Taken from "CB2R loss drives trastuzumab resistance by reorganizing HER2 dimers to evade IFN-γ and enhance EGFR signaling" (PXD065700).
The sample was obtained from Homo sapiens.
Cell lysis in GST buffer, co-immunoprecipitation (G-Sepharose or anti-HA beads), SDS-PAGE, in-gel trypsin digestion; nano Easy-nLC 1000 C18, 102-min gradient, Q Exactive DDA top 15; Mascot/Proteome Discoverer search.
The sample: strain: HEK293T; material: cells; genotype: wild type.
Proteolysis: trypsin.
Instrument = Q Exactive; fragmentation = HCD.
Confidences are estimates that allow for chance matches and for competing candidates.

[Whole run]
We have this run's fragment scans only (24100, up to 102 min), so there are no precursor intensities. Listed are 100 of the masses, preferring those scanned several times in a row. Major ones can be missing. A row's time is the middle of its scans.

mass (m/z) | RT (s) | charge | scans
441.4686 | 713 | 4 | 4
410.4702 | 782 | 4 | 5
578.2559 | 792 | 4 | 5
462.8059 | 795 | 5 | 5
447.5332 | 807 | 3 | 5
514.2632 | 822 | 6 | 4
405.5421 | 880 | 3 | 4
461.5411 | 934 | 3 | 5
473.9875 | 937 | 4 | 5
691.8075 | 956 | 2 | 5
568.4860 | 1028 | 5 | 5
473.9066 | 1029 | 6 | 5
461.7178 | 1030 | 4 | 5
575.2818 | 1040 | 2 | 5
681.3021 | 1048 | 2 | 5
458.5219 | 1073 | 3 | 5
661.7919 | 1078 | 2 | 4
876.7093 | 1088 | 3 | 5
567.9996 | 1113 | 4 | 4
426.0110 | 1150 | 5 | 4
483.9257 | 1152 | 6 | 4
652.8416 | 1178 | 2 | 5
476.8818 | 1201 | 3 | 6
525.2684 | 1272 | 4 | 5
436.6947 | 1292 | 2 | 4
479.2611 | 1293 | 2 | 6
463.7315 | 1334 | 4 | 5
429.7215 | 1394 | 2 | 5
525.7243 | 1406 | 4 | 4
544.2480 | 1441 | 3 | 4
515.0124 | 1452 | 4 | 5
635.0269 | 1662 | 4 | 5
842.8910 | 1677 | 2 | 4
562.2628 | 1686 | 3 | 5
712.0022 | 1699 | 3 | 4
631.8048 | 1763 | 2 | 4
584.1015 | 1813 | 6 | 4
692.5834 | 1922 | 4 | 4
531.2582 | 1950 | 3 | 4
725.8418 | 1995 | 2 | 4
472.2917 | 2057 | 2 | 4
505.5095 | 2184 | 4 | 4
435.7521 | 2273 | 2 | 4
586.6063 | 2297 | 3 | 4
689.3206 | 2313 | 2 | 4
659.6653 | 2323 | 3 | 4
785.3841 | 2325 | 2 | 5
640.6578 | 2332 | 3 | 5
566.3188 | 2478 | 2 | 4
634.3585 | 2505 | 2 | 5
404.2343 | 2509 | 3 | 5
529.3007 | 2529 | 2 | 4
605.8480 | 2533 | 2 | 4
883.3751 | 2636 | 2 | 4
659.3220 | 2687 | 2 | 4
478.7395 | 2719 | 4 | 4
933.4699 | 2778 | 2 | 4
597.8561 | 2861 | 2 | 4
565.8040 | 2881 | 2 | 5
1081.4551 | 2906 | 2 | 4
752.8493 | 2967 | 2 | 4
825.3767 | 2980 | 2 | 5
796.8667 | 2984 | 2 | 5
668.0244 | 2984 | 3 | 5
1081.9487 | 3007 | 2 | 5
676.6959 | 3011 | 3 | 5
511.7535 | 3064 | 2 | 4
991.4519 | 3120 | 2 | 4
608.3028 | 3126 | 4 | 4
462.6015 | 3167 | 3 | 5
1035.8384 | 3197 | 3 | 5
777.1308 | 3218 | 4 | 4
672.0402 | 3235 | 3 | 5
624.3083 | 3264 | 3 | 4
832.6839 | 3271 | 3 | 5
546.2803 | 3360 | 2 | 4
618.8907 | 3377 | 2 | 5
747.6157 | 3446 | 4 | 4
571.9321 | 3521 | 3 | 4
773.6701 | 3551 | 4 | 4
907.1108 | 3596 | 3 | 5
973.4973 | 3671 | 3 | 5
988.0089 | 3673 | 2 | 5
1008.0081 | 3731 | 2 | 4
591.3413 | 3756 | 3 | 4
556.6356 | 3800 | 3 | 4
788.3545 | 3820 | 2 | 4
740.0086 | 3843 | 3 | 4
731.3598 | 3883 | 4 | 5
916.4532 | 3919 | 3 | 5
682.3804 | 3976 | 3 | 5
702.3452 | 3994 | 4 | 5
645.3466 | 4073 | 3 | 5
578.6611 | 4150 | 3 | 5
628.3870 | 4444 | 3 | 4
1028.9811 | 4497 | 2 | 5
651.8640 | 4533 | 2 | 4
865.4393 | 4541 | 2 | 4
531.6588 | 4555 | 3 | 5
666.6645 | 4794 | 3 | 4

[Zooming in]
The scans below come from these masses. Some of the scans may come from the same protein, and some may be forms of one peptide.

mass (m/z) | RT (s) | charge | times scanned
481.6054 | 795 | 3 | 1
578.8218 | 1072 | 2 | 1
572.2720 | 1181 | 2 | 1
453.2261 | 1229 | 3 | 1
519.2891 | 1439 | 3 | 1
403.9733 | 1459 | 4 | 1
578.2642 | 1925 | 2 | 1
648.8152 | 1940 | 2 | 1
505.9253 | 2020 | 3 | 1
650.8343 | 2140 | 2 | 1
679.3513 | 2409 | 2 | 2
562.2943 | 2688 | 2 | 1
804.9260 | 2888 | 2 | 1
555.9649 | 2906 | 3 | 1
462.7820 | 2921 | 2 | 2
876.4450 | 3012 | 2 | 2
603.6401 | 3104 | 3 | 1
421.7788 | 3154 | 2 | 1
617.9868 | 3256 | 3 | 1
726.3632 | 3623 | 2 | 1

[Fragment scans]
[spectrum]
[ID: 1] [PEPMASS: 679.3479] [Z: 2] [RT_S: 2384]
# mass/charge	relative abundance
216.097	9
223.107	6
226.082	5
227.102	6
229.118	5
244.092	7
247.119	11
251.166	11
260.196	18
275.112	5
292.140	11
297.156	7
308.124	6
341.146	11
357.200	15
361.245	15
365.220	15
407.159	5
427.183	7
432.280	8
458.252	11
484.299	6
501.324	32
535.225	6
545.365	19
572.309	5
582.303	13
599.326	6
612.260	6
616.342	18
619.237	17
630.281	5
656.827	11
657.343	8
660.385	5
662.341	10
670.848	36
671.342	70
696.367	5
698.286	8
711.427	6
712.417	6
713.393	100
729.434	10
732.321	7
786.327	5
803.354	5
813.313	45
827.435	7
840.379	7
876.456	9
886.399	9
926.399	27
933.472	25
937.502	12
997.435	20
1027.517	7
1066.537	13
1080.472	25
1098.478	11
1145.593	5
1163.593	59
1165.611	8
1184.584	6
Rank 1: H(+57.02)PENYDLATLK [55%] or (+57.02)-HPENYDLATLK [35%]
These differ only in where the modification sits.
Ions assigned, taking the likeliest candidate:
y2	260.196
b2	292.140
internal PEN	341.146
y3	361.245
b6(2+)	407.159
y4	432.280
b4	535.225
y5	545.365
y10(2+)	582.303
internal PENYD	619.237
y6	660.385
b5	698.286
internal PENYDL	732.321
b6	813.313
b7	926.399
y8	937.502
b8	997.435
y9	1066.537
b9-H2O	1080.472
b9	1098.478
y10	1163.593

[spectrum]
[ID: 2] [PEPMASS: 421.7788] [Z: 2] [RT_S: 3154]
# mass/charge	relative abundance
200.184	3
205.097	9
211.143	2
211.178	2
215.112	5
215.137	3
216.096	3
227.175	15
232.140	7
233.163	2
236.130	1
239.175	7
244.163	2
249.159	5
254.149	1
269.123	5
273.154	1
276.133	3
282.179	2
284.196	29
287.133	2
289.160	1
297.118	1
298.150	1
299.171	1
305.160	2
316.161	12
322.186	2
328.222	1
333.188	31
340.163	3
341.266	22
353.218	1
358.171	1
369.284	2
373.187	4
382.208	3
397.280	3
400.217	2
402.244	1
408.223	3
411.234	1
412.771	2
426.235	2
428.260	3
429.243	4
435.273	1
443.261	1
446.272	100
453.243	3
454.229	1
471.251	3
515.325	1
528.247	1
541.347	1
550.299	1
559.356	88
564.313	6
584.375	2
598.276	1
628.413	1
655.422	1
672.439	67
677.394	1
Rank 1: GILLITGR [99%]
Ions assigned:
y2-NH3	215.112
internal IT	215.137
internal IL	227.175
y2	232.140
b3	284.196
y3-NH3	316.161
internal LIT	328.222
y3	333.188
a4	369.284
b4	397.280
parent-H2O(2+)	412.771
y4-H2O	428.260
y4-NH3	429.243
y4	446.272
y5-H2O	541.347
y5	559.356
y6	672.439

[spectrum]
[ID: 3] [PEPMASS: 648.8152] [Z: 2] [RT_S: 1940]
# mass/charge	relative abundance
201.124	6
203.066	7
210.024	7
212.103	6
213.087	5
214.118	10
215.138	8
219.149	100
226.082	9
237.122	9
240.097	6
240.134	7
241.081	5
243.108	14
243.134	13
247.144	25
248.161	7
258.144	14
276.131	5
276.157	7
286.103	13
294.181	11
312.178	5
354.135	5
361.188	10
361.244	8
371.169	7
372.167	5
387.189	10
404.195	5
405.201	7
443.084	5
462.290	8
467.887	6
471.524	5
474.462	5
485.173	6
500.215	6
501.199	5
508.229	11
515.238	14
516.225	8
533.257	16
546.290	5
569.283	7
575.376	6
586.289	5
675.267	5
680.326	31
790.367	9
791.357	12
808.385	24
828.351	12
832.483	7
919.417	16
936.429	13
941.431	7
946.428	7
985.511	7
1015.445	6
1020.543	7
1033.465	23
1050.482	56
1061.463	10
Rank 1: FVNQQFQEEK [99%]
Ions assigned:
internal VN	214.118
a2	219.149
internal NQ	243.108
b2	247.144
y2-H2O	258.144
y2	276.157
b3	361.188
internal NQQ	371.169
y3-H2O	387.189
internal QQF	404.195
y3	405.201
y4-NH3	516.225
y4	533.257
y5	680.326
y6-H2O	790.367
y6-NH3	791.357
y6	808.385
y7-NH3	919.417
y8-NH3	1033.465
y8	1050.482

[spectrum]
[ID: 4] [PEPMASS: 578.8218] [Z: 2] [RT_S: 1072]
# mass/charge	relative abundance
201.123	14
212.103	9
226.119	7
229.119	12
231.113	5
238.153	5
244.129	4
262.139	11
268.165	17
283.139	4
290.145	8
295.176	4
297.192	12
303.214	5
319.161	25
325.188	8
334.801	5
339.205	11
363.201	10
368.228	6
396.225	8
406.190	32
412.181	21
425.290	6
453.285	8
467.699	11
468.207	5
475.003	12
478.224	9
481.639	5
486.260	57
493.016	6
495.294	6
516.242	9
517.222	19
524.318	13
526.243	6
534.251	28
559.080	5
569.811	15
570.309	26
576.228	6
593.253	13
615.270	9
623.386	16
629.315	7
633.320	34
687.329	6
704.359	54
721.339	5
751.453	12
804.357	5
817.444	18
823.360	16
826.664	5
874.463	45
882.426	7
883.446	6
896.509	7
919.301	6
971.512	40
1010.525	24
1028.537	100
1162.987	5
Rank 1: KGPGLAVQSGDK [99%]
Ions assigned:
internal GPG	212.103
y2-H2O	244.129
y2	262.139
internal PGL	268.165
y3	319.161
internal GPGL	325.188
internal PGLA	339.205
y4	406.190
a5	425.290
b5	453.285
y10(2+)	486.260
y5-H2O	516.242
y5-NH3	517.222
b6	524.318
y5	534.251
parent-H2O(2+)	569.811
parent-NH3(2+)	570.309
b7	623.386
y6	633.320
y7-NH3	687.329
y7	704.359
b8	751.453
y8	817.444
y9	874.463
y10	971.512
b11	1010.525
y11	1028.537

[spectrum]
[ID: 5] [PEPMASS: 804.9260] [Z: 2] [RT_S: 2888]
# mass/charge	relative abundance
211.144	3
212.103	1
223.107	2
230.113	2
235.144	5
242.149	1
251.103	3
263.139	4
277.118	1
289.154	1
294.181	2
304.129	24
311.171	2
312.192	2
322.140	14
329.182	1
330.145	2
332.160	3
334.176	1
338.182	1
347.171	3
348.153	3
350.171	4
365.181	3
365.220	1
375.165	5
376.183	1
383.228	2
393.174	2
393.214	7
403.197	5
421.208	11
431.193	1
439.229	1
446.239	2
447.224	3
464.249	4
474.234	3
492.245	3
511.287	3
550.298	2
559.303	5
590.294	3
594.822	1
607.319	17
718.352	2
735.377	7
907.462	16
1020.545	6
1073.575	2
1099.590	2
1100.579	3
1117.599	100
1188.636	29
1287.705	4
Rank 1: ASYVAPLTAQPATYR [99%]
Ions assigned:
internal PL	211.144
internal SY-CO	223.107
internal YV-CO	235.144
internal SY	251.103
internal YV	263.139
internal PLT-H2O	294.181
b3-H2O	304.129
internal PLT	312.192
b3	322.140
internal SYV-H2O	332.160
internal YVA	334.176
y2	338.182
internal SYV	350.171
internal APLT	383.228
a4	393.214
b4-H2O	403.197
b4	421.208
y3	439.229
a5	464.249
b5-H2O	474.234
b5	492.245
internal PLTAQ	511.287
y10-H2O(2+)	550.298
y10(2+)	559.303
y5-NH3	590.294
y11(2+)	594.822
y5	607.319
y6-NH3	718.352
y6	735.377
y8	907.462
y9	1020.545
y10-NH3	1100.579
y10	1117.599
y11	1188.636
y12	1287.705

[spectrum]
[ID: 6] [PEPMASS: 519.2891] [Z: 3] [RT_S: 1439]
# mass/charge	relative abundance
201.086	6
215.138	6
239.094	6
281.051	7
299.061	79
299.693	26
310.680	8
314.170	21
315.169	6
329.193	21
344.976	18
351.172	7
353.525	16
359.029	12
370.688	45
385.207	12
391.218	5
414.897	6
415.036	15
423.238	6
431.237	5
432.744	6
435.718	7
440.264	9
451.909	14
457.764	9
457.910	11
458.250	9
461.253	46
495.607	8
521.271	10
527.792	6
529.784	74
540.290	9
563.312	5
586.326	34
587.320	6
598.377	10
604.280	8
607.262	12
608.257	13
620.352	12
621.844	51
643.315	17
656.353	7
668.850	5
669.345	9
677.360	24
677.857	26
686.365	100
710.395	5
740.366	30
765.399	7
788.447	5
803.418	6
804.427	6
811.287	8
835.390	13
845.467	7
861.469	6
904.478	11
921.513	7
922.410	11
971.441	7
Rank 1: AIEALHGHELRPGR [99%]
Ions assigned:
internal EA	201.086
y5(2+)	299.693
b3	314.170
y3	329.193
b4	385.207
y11(3+)	414.897
y7(2+)	432.744
y12(3+)	457.910
y8(2+)	461.253
y13(3+)	495.607
y9-NH3(2+)	521.271
y9(2+)	529.784
y10(2+)	586.326
y5	598.377
y11(2+)	621.844
y12-H2O(2+)	677.360
y12-NH3(2+)	677.857
y12(2+)	686.365
y6-NH3	710.395
y8-NH3	904.478

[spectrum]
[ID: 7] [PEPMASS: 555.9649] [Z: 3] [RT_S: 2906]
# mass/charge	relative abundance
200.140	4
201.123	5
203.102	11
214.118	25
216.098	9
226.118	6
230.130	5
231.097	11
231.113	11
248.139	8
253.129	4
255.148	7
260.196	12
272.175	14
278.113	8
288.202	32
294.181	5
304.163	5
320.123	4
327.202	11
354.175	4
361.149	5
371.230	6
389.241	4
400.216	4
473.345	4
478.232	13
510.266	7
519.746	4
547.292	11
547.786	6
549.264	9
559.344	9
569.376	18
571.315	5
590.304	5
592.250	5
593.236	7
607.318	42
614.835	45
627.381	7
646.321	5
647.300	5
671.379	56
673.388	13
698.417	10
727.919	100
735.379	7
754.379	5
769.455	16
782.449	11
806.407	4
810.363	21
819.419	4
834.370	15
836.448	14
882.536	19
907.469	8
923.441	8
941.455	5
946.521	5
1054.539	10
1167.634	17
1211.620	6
Rank 1: (+57.02)-ASYVAPLTAQPATYR [40%]
Ions assigned:
b2	216.098
y5(2+)	304.163
b3-H2O	361.149
b4	478.232
y4	510.266
b5	549.264
y5	607.318
b6	646.321
y6	735.379
y7	806.407
y8	907.469

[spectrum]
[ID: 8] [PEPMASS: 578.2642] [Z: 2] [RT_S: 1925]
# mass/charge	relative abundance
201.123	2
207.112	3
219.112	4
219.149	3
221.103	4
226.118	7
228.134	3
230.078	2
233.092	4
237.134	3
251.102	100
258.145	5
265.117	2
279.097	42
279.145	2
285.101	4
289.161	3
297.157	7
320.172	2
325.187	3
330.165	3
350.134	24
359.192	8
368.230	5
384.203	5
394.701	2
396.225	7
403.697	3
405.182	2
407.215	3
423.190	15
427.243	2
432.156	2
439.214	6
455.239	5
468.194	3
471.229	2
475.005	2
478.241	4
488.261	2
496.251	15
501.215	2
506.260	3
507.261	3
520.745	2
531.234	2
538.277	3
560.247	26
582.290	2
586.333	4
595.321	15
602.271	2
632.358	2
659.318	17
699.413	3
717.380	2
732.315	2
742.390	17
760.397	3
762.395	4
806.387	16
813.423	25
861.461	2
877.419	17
Rank 1: DYAFVHM(+15.99)EK [99%]
Ions assigned:
internal AF	219.112
internal VH	237.134
a2	251.102
y2-H2O	258.145
b2	279.097
internal HM(+15.99)	285.101
y5(2+)	330.165
b3	350.134
y3-CH4SO	359.192
internal FVH	384.203
y6(2+)	403.697
y3-H2O	405.182
y7-CH4SO(2+)	407.215
y3	423.190
y7(2+)	439.214
internal AFVH	455.239
y4-CH4SO	496.251
y8(2+)	520.745
internal FVHM(+15.99)	531.234
y4	560.247
y5-CH4SO	595.321
y5	659.318
y6-CH4SO	742.390
y6	806.387
y7-CH4SO	813.423
y7	877.419

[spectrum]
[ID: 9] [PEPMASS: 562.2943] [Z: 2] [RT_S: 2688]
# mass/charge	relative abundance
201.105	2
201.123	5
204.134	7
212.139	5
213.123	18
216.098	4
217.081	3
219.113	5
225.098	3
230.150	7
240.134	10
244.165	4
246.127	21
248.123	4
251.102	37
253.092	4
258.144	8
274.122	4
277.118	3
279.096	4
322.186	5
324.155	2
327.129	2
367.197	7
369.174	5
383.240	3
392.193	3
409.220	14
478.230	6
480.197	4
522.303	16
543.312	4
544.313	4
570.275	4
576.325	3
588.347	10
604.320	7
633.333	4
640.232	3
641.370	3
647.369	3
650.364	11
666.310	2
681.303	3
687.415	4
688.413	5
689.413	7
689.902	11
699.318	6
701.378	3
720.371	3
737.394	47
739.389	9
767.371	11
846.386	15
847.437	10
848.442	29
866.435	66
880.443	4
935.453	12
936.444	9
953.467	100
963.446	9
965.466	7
Rank 1: (+57.02)-LSESQLSFR [85%]
Ions assigned:
internal LS	201.123
internal SQ	216.098
internal SE	217.081
a2	230.150
b2-H2O	240.134
b2	258.144
y2	322.186
b3-H2O	369.174
y3-NH3	392.193
y3	409.220
y4	522.303
y5-NH3	633.333
y5	650.364
y6-NH3	720.371
y6	737.394
y7	866.435
y8-H2O	935.453
y8-NH3	936.444
y8	953.467

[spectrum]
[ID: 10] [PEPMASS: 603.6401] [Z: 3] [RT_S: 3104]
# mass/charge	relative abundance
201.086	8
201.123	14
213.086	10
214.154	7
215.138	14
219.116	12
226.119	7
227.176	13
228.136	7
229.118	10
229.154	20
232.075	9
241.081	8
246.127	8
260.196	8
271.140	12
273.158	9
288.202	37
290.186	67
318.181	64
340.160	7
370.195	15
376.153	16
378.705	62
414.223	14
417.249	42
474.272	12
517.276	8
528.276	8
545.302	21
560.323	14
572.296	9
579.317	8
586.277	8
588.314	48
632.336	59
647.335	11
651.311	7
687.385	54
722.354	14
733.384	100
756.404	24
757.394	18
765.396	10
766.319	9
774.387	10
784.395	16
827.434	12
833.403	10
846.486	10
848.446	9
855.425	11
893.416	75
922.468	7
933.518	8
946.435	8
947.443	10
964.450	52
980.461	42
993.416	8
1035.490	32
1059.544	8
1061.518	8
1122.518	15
Rank 1: (+57.02)-IFVGNVSAAC(+57.02)TSQELR [70%]
Ions assigned:
internal AC(+57.02)	232.075
internal VGN	271.140
y4(2+)	273.158
y2	288.202
a2	290.186
b2	318.181
b3	417.249
b4	474.272
y4-NH3	528.276
y4	545.302
a5	560.323
b5	588.314
y5	632.336
b6	687.385
y6	733.384
b7-H2O	756.404
b7-NH3	757.394
b8-H2O	827.434
y7	893.416
y8-H2O	946.435
y8-H2O M+1	947.443
y8	964.450
y9	1035.490
y10	1122.518

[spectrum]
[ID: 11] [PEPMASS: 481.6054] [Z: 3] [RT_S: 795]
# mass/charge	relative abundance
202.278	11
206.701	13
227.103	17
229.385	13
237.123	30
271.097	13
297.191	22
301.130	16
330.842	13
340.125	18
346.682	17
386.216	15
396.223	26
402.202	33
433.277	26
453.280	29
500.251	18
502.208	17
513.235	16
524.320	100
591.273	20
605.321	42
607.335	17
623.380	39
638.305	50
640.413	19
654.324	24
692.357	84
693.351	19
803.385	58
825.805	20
Rank 1: KGPGLAVQSGDK(+57.02)TK [35%]
Ions assigned:
y6(2+)	346.682
y7-NH3(2+)	402.202
y3	433.277
b5	453.280
b6	524.320
y5	605.321
b7	623.380
y6	692.357
y7-NH3	803.385

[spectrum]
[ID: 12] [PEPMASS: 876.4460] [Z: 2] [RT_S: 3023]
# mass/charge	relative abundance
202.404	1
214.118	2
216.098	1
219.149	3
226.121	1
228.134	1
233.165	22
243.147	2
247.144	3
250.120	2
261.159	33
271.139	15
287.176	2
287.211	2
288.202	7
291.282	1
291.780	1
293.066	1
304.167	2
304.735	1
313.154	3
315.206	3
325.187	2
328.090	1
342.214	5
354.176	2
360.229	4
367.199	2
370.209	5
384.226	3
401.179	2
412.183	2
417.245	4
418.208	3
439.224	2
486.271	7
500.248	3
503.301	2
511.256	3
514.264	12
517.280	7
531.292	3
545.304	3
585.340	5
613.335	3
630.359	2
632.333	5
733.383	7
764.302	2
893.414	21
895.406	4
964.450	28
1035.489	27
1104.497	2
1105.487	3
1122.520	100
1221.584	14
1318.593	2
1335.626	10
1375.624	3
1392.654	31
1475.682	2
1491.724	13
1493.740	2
Rank 1: IFVGNVSAAC(+57.02)TSQELR [99%]
Ions assigned:
internal NV	214.118
internal SQ	216.098
internal FV-CO	219.149
a2	233.165
b2-H2O	243.147
internal FV	247.144
b2	261.159
internal VGN	271.139
y2	288.202
internal FVG	304.167
b3-H2O	342.214
b3	360.229
internal VGNV	370.209
b4	417.245
internal FVGN	418.208
b5-NH3	514.264
b5	531.292
y4	545.304
b6-NH3	613.335
b6	630.359
y5	632.333
y6	733.383
y7	893.414
y8	964.450
y9	1035.489
y10-NH3	1105.487
y10	1122.520
y11	1221.584
b13	1335.626
y13-NH3	1375.624
y13	1392.654
y14	1491.724

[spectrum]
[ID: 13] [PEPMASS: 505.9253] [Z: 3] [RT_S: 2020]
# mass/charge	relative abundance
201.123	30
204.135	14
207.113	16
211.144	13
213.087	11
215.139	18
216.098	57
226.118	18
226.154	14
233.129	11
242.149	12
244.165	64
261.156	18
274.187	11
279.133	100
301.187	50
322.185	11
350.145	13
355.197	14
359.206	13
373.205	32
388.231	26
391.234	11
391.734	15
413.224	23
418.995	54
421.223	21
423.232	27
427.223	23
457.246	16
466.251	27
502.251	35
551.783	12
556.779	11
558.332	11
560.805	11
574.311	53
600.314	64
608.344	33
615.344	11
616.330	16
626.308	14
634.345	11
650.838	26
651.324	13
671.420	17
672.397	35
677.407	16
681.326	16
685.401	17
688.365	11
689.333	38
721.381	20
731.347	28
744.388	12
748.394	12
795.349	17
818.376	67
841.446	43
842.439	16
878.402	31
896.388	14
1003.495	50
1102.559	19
Rank 1: TNTPVK(+57.02)EDWNVR [90%]
Ions assigned:
b2	216.098
y2	274.187
y3	388.231
y7(2+)	502.251
y8(2+)	551.783
y4	574.311
y9(2+)	600.314
y10(2+)	650.838
y5	689.333
y6	818.376
y7	1003.495
y8	1102.559

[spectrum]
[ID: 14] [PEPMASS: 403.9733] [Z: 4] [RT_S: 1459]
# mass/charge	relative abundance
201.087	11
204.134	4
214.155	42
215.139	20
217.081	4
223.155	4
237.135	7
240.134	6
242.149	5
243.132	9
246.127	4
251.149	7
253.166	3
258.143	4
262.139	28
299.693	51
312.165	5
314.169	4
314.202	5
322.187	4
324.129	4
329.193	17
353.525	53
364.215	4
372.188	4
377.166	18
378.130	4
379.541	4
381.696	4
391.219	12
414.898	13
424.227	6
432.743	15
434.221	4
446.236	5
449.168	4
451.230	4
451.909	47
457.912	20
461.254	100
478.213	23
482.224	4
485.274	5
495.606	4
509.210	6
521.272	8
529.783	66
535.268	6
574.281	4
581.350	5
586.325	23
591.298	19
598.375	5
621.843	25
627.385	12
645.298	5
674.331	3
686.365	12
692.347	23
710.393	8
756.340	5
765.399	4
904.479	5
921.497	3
Relative to scan 6, this peptide measures about 57.02 Da heavier. Shared peaks include that scan's y8(2+), y9(2+), y10(2+), y11(2+), y11(3+), y12(2+), y12(3+) and y13(3+).
Rank 1: (+57.02)-AIEALHGHELRPGR [75%]
Ions assigned:
internal EA	201.087
a2	214.155
internal IE-CO	215.139
internal LH-CO	223.155
b2	242.149
internal IE	243.132
internal LH	251.149
y5(2+)	299.693
y3-NH3	312.165
internal IEA	314.169
internal ALH	322.187
internal GHE	324.129
y3	329.193
y9(3+)	353.525
y6(2+)	364.215
y10(3+)	391.219
y11(3+)	414.898
y7(2+)	432.743
internal EALH	451.230
y12(3+)	457.912
y8(2+)	461.254
y13(3+)	495.606
y9-NH3(2+)	521.272
y9(2+)	529.783
y5-NH3	581.350
y10(2+)	586.325
y5	598.375
y11(2+)	621.843
y12(2+)	686.365
y6-NH3	710.393
y8-NH3	904.479
y8	921.497

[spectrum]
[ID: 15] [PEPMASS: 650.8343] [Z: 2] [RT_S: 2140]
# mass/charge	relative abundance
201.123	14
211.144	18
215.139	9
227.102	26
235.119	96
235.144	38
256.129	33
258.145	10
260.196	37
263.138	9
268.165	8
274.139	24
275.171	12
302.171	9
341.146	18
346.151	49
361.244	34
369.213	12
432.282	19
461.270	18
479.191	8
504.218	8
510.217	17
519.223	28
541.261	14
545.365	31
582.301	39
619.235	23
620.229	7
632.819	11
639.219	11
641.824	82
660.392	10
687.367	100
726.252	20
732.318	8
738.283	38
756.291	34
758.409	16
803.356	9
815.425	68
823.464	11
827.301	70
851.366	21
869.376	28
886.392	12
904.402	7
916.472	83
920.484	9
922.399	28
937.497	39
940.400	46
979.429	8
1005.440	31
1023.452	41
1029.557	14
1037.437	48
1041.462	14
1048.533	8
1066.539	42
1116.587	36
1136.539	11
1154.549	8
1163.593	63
Rank 1: HPENYDLATLK [99%]
Ions assigned:
internal TL	215.139
internal PE	227.102
b2	235.119
y2	260.196
internal PEN	341.146
b3-H2O	346.151
y3	361.244
y4	432.282
y5	545.365
y10(2+)	582.301
internal PENYD	619.235
parent-H2O(2+)	641.824
y6	660.392
internal PENYDL	732.318
b6-H2O	738.283
b6	756.291
b7-H2O	851.366
b7	869.376
b8-H2O	922.399
y8	937.497
b9-H2O	1023.452
b9	1041.462
y9-H2O	1048.533
y9	1066.539
b10-H2O	1136.539
b10	1154.549
y10	1163.593

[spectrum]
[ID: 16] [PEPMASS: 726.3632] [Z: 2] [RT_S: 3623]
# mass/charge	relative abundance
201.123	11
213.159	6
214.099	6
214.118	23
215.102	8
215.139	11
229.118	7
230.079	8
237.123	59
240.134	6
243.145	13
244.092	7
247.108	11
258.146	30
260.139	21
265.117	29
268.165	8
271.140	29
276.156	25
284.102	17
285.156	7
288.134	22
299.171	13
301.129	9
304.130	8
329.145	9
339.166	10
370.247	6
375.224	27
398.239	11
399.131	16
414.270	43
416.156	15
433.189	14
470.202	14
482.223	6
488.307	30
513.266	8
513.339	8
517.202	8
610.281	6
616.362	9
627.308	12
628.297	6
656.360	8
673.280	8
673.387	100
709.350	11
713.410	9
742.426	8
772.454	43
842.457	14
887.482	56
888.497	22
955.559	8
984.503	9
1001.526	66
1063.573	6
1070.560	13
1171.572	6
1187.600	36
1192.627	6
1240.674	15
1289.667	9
Rank 1: YTWNDVGQLVEK [99%]
Ions assigned:
internal VE-CO	201.123
internal LV	213.159
internal DV	215.102
internal VE	229.118
internal ND	230.079
a2	237.123
b2-H2O	247.108
y2-H2O	258.146
internal TW-CO	260.139
b2	265.117
y2	276.156
internal VGQ	285.156
internal TW	288.134
internal GQL	299.171
internal WN	301.129
internal NDV	329.145
y3	375.224
internal VGQL	398.239
internal WND	416.156
b3-H2O	433.189
y4	488.307
internal TWND	517.202
y5	616.362
y6-NH3	656.360
y6	673.387
y7	772.454
y8	887.482
y9-NH3	984.503
y9	1001.526
y10	1187.600

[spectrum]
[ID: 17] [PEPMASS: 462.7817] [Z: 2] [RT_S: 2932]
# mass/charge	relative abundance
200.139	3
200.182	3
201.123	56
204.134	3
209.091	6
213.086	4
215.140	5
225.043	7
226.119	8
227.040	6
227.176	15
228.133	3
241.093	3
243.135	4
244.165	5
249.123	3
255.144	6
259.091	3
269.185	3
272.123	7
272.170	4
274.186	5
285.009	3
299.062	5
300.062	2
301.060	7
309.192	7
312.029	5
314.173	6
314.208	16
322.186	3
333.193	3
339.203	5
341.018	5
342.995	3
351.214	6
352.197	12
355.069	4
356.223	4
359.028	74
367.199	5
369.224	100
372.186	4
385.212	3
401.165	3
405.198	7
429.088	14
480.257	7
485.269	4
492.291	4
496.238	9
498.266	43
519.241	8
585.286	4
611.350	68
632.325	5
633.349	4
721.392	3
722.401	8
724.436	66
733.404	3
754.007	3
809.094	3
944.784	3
Rank 1: SLLLEPPR [99%]
Ions assigned:
b2	201.123
internal LE-CO	215.140
internal LL	227.176
internal LE	243.135
y2-NH3	255.144
y2	272.170
b3	314.208
y3-H2O	351.214
y3-NH3	352.197
y3	369.224
y4-H2O	480.257
y4	498.266
y5	611.350
y6	724.436

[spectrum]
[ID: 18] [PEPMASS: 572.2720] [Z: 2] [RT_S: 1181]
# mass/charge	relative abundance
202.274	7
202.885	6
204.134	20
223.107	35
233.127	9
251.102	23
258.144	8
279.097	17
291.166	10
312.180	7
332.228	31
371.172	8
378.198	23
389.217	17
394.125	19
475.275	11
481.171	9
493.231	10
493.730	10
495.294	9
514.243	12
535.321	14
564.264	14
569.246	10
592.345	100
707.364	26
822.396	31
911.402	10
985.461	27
Rank 1: ASYDDPYKK(+57.02) [40%] or ASYDDPYK(+57.02)K [30%]
These differ only in where the modification sits.
Ions assigned, taking the likeliest candidate:
y1	204.134
internal SY-CO	223.107
internal SY	251.102
internal YD	279.097
y2	332.228
internal PYK	389.217
internal YDD	394.125
y7(2+)	493.231
y7(2+) M+1	493.730
y3	495.294
y4	592.345
y5	707.364
y6	822.396
y7	985.461

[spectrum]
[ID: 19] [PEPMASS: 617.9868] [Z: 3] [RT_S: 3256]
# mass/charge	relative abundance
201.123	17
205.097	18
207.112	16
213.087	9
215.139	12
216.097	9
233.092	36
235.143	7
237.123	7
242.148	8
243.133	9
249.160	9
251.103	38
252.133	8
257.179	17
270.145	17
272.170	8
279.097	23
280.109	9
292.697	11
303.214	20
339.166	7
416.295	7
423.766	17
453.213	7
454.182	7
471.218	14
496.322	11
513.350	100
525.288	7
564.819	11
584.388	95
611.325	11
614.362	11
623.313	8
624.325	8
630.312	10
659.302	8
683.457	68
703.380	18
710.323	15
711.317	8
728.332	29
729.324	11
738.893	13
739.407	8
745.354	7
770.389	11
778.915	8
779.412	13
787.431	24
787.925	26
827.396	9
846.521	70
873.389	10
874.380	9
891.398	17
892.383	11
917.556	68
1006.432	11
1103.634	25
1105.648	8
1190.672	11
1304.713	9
Rank 1: YDPATNSWAYVAPLKR [99%]
Ions assigned:
internal DP	213.087
internal TN	216.097
a2	251.103
internal PAT-H2O	252.133
y4(2+)	257.179
internal PAT	270.145
b2	279.097
y5(2+)	292.697
y2	303.214
y3	416.295
y7(2+)	423.766
internal PATNS	471.218
y4-NH3	496.322
y4	513.350
y14(3+)	525.288
y5	584.388
y6	683.457
y12(2+)	703.380
y13(2+)	738.893
y14-NH3(2+)	778.915
y14-NH3(2+) M+1	779.412
y14(2+)	787.431
y7	846.521
y8	917.556
b9	1006.432
y9	1103.634
y10	1190.672
y11	1304.713

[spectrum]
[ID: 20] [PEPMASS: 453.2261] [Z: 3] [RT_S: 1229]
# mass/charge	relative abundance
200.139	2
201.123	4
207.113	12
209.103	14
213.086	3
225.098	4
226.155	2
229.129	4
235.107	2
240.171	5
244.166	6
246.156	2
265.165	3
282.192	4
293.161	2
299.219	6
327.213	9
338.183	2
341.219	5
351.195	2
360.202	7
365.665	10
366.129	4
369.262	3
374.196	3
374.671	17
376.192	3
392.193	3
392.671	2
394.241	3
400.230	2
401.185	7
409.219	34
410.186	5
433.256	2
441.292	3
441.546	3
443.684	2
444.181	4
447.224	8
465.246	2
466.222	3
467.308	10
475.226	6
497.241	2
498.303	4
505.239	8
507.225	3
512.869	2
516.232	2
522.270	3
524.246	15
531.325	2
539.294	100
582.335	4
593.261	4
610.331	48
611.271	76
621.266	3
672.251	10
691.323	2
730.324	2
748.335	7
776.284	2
Rank 1: (+57.02)-RLPDAHSDYAR [70%]
Ions assigned:
internal YA-CO	207.113
internal AH	209.103
internal PD	213.086
internal HS	225.098
y2-NH3	229.129
internal YA	235.107
y2	246.156
a2	299.219
b2	327.213
y6-H2O(2+)	365.665
internal SDY	366.129
b6(2+)	374.196
y6(2+)	374.671
y3-NH3	392.193
y7-H2O(2+)	401.185
y3	409.219
y7(2+)	410.186
parent-H2O(3+)	447.224
b8-H2O(2+)	466.222
b8(2+)	475.226
y9(2+)	516.232
b4-NH3	522.270
y4	524.246
b4	539.294
a5	582.335
y5-H2O	593.261
b5	610.331
y5	611.271
y6-H2O	730.324
y6	748.335

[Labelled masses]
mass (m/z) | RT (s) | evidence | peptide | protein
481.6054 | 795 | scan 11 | KGPGLAVQSGDK(+57.02)TK (only a guess) | RBM14, if the peptide is right
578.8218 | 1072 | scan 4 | KGPGLAVQSGDK | RBM14
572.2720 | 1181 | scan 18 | ASYDDPYKK(+57.02) (only a guess) | RBM14, if the peptide is right
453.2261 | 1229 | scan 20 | (+57.02)-RLPDAHSDYAR (uncertain) | RBM14, if the peptide is right
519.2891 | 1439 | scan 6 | AIEALHGHELRPGR | RBM14
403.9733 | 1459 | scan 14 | (+57.02)-AIEALHGHELRPGR (uncertain) | RBM14, if the peptide is right
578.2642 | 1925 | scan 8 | DYAFVHM(+15.99)EK | RBM14
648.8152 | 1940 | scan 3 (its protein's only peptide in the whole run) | FVNQQFQEEK | N4BP2L2 (rests on one peptide)
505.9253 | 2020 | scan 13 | TNTPVK(+57.02)EDWNVR | GTF2I
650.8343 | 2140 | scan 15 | HPENYDLATLK | GTF2I (or a close relative)
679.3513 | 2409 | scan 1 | H(+57.02)PENYDLATLK (site uncertain) | GTF2I (or a close relative)
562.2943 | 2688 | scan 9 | (+57.02)-LSESQLSFR | RBM14
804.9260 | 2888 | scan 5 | ASYVAPLTAQPATYR | RBM14
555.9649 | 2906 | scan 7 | (+57.02)-ASYVAPLTAQPATYR (only a guess) | RBM14, if the peptide is right
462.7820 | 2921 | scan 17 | SLLLEPPR | KLHL22
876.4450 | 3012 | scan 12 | IFVGNVSAAC(+57.02)TSQELR | RBM14
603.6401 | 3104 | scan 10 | (+57.02)-IFVGNVSAAC(+57.02)TSQELR (uncertain) | RBM14, if the peptide is right
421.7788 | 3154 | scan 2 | GILLITGR | AGL
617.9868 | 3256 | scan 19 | YDPATNSWAYVAPLKR | KLHL22
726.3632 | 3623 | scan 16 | YTWNDVGQLVEK | AGL

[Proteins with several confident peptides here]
- Scans 1, 13 and 15: 2 peptides of General transcription factor II-I (GTF2I, P78347). These scans cover residues 161-171 and 556-567 of its 998 residues. 1 of the peptides could also come from a close relative.
- Scans 2 and 16: 2 peptides of Glycogen debranching enzyme (AGL, P35573). These scans cover residues 192-203 and 1109-1116 of its 1532 residues.
- Scans 4, 5, 6, 8, 9 and 12: 6 peptides of RNA-binding protein 14 (RBM14, Q96PK6). These scans cover residues 51-64, 81-96, 113-121, 153-164, 224-238 and 617-625 of its 669 residues. Scans 7, 10, 11, 14, 18 and 20 may belong here too.
- Scans 17 and 19: 2 peptides of Kelch-like protein 22 (KLHL22, Q53GT1). These scans cover residues 419-434 and 596-603 of its 634 residues.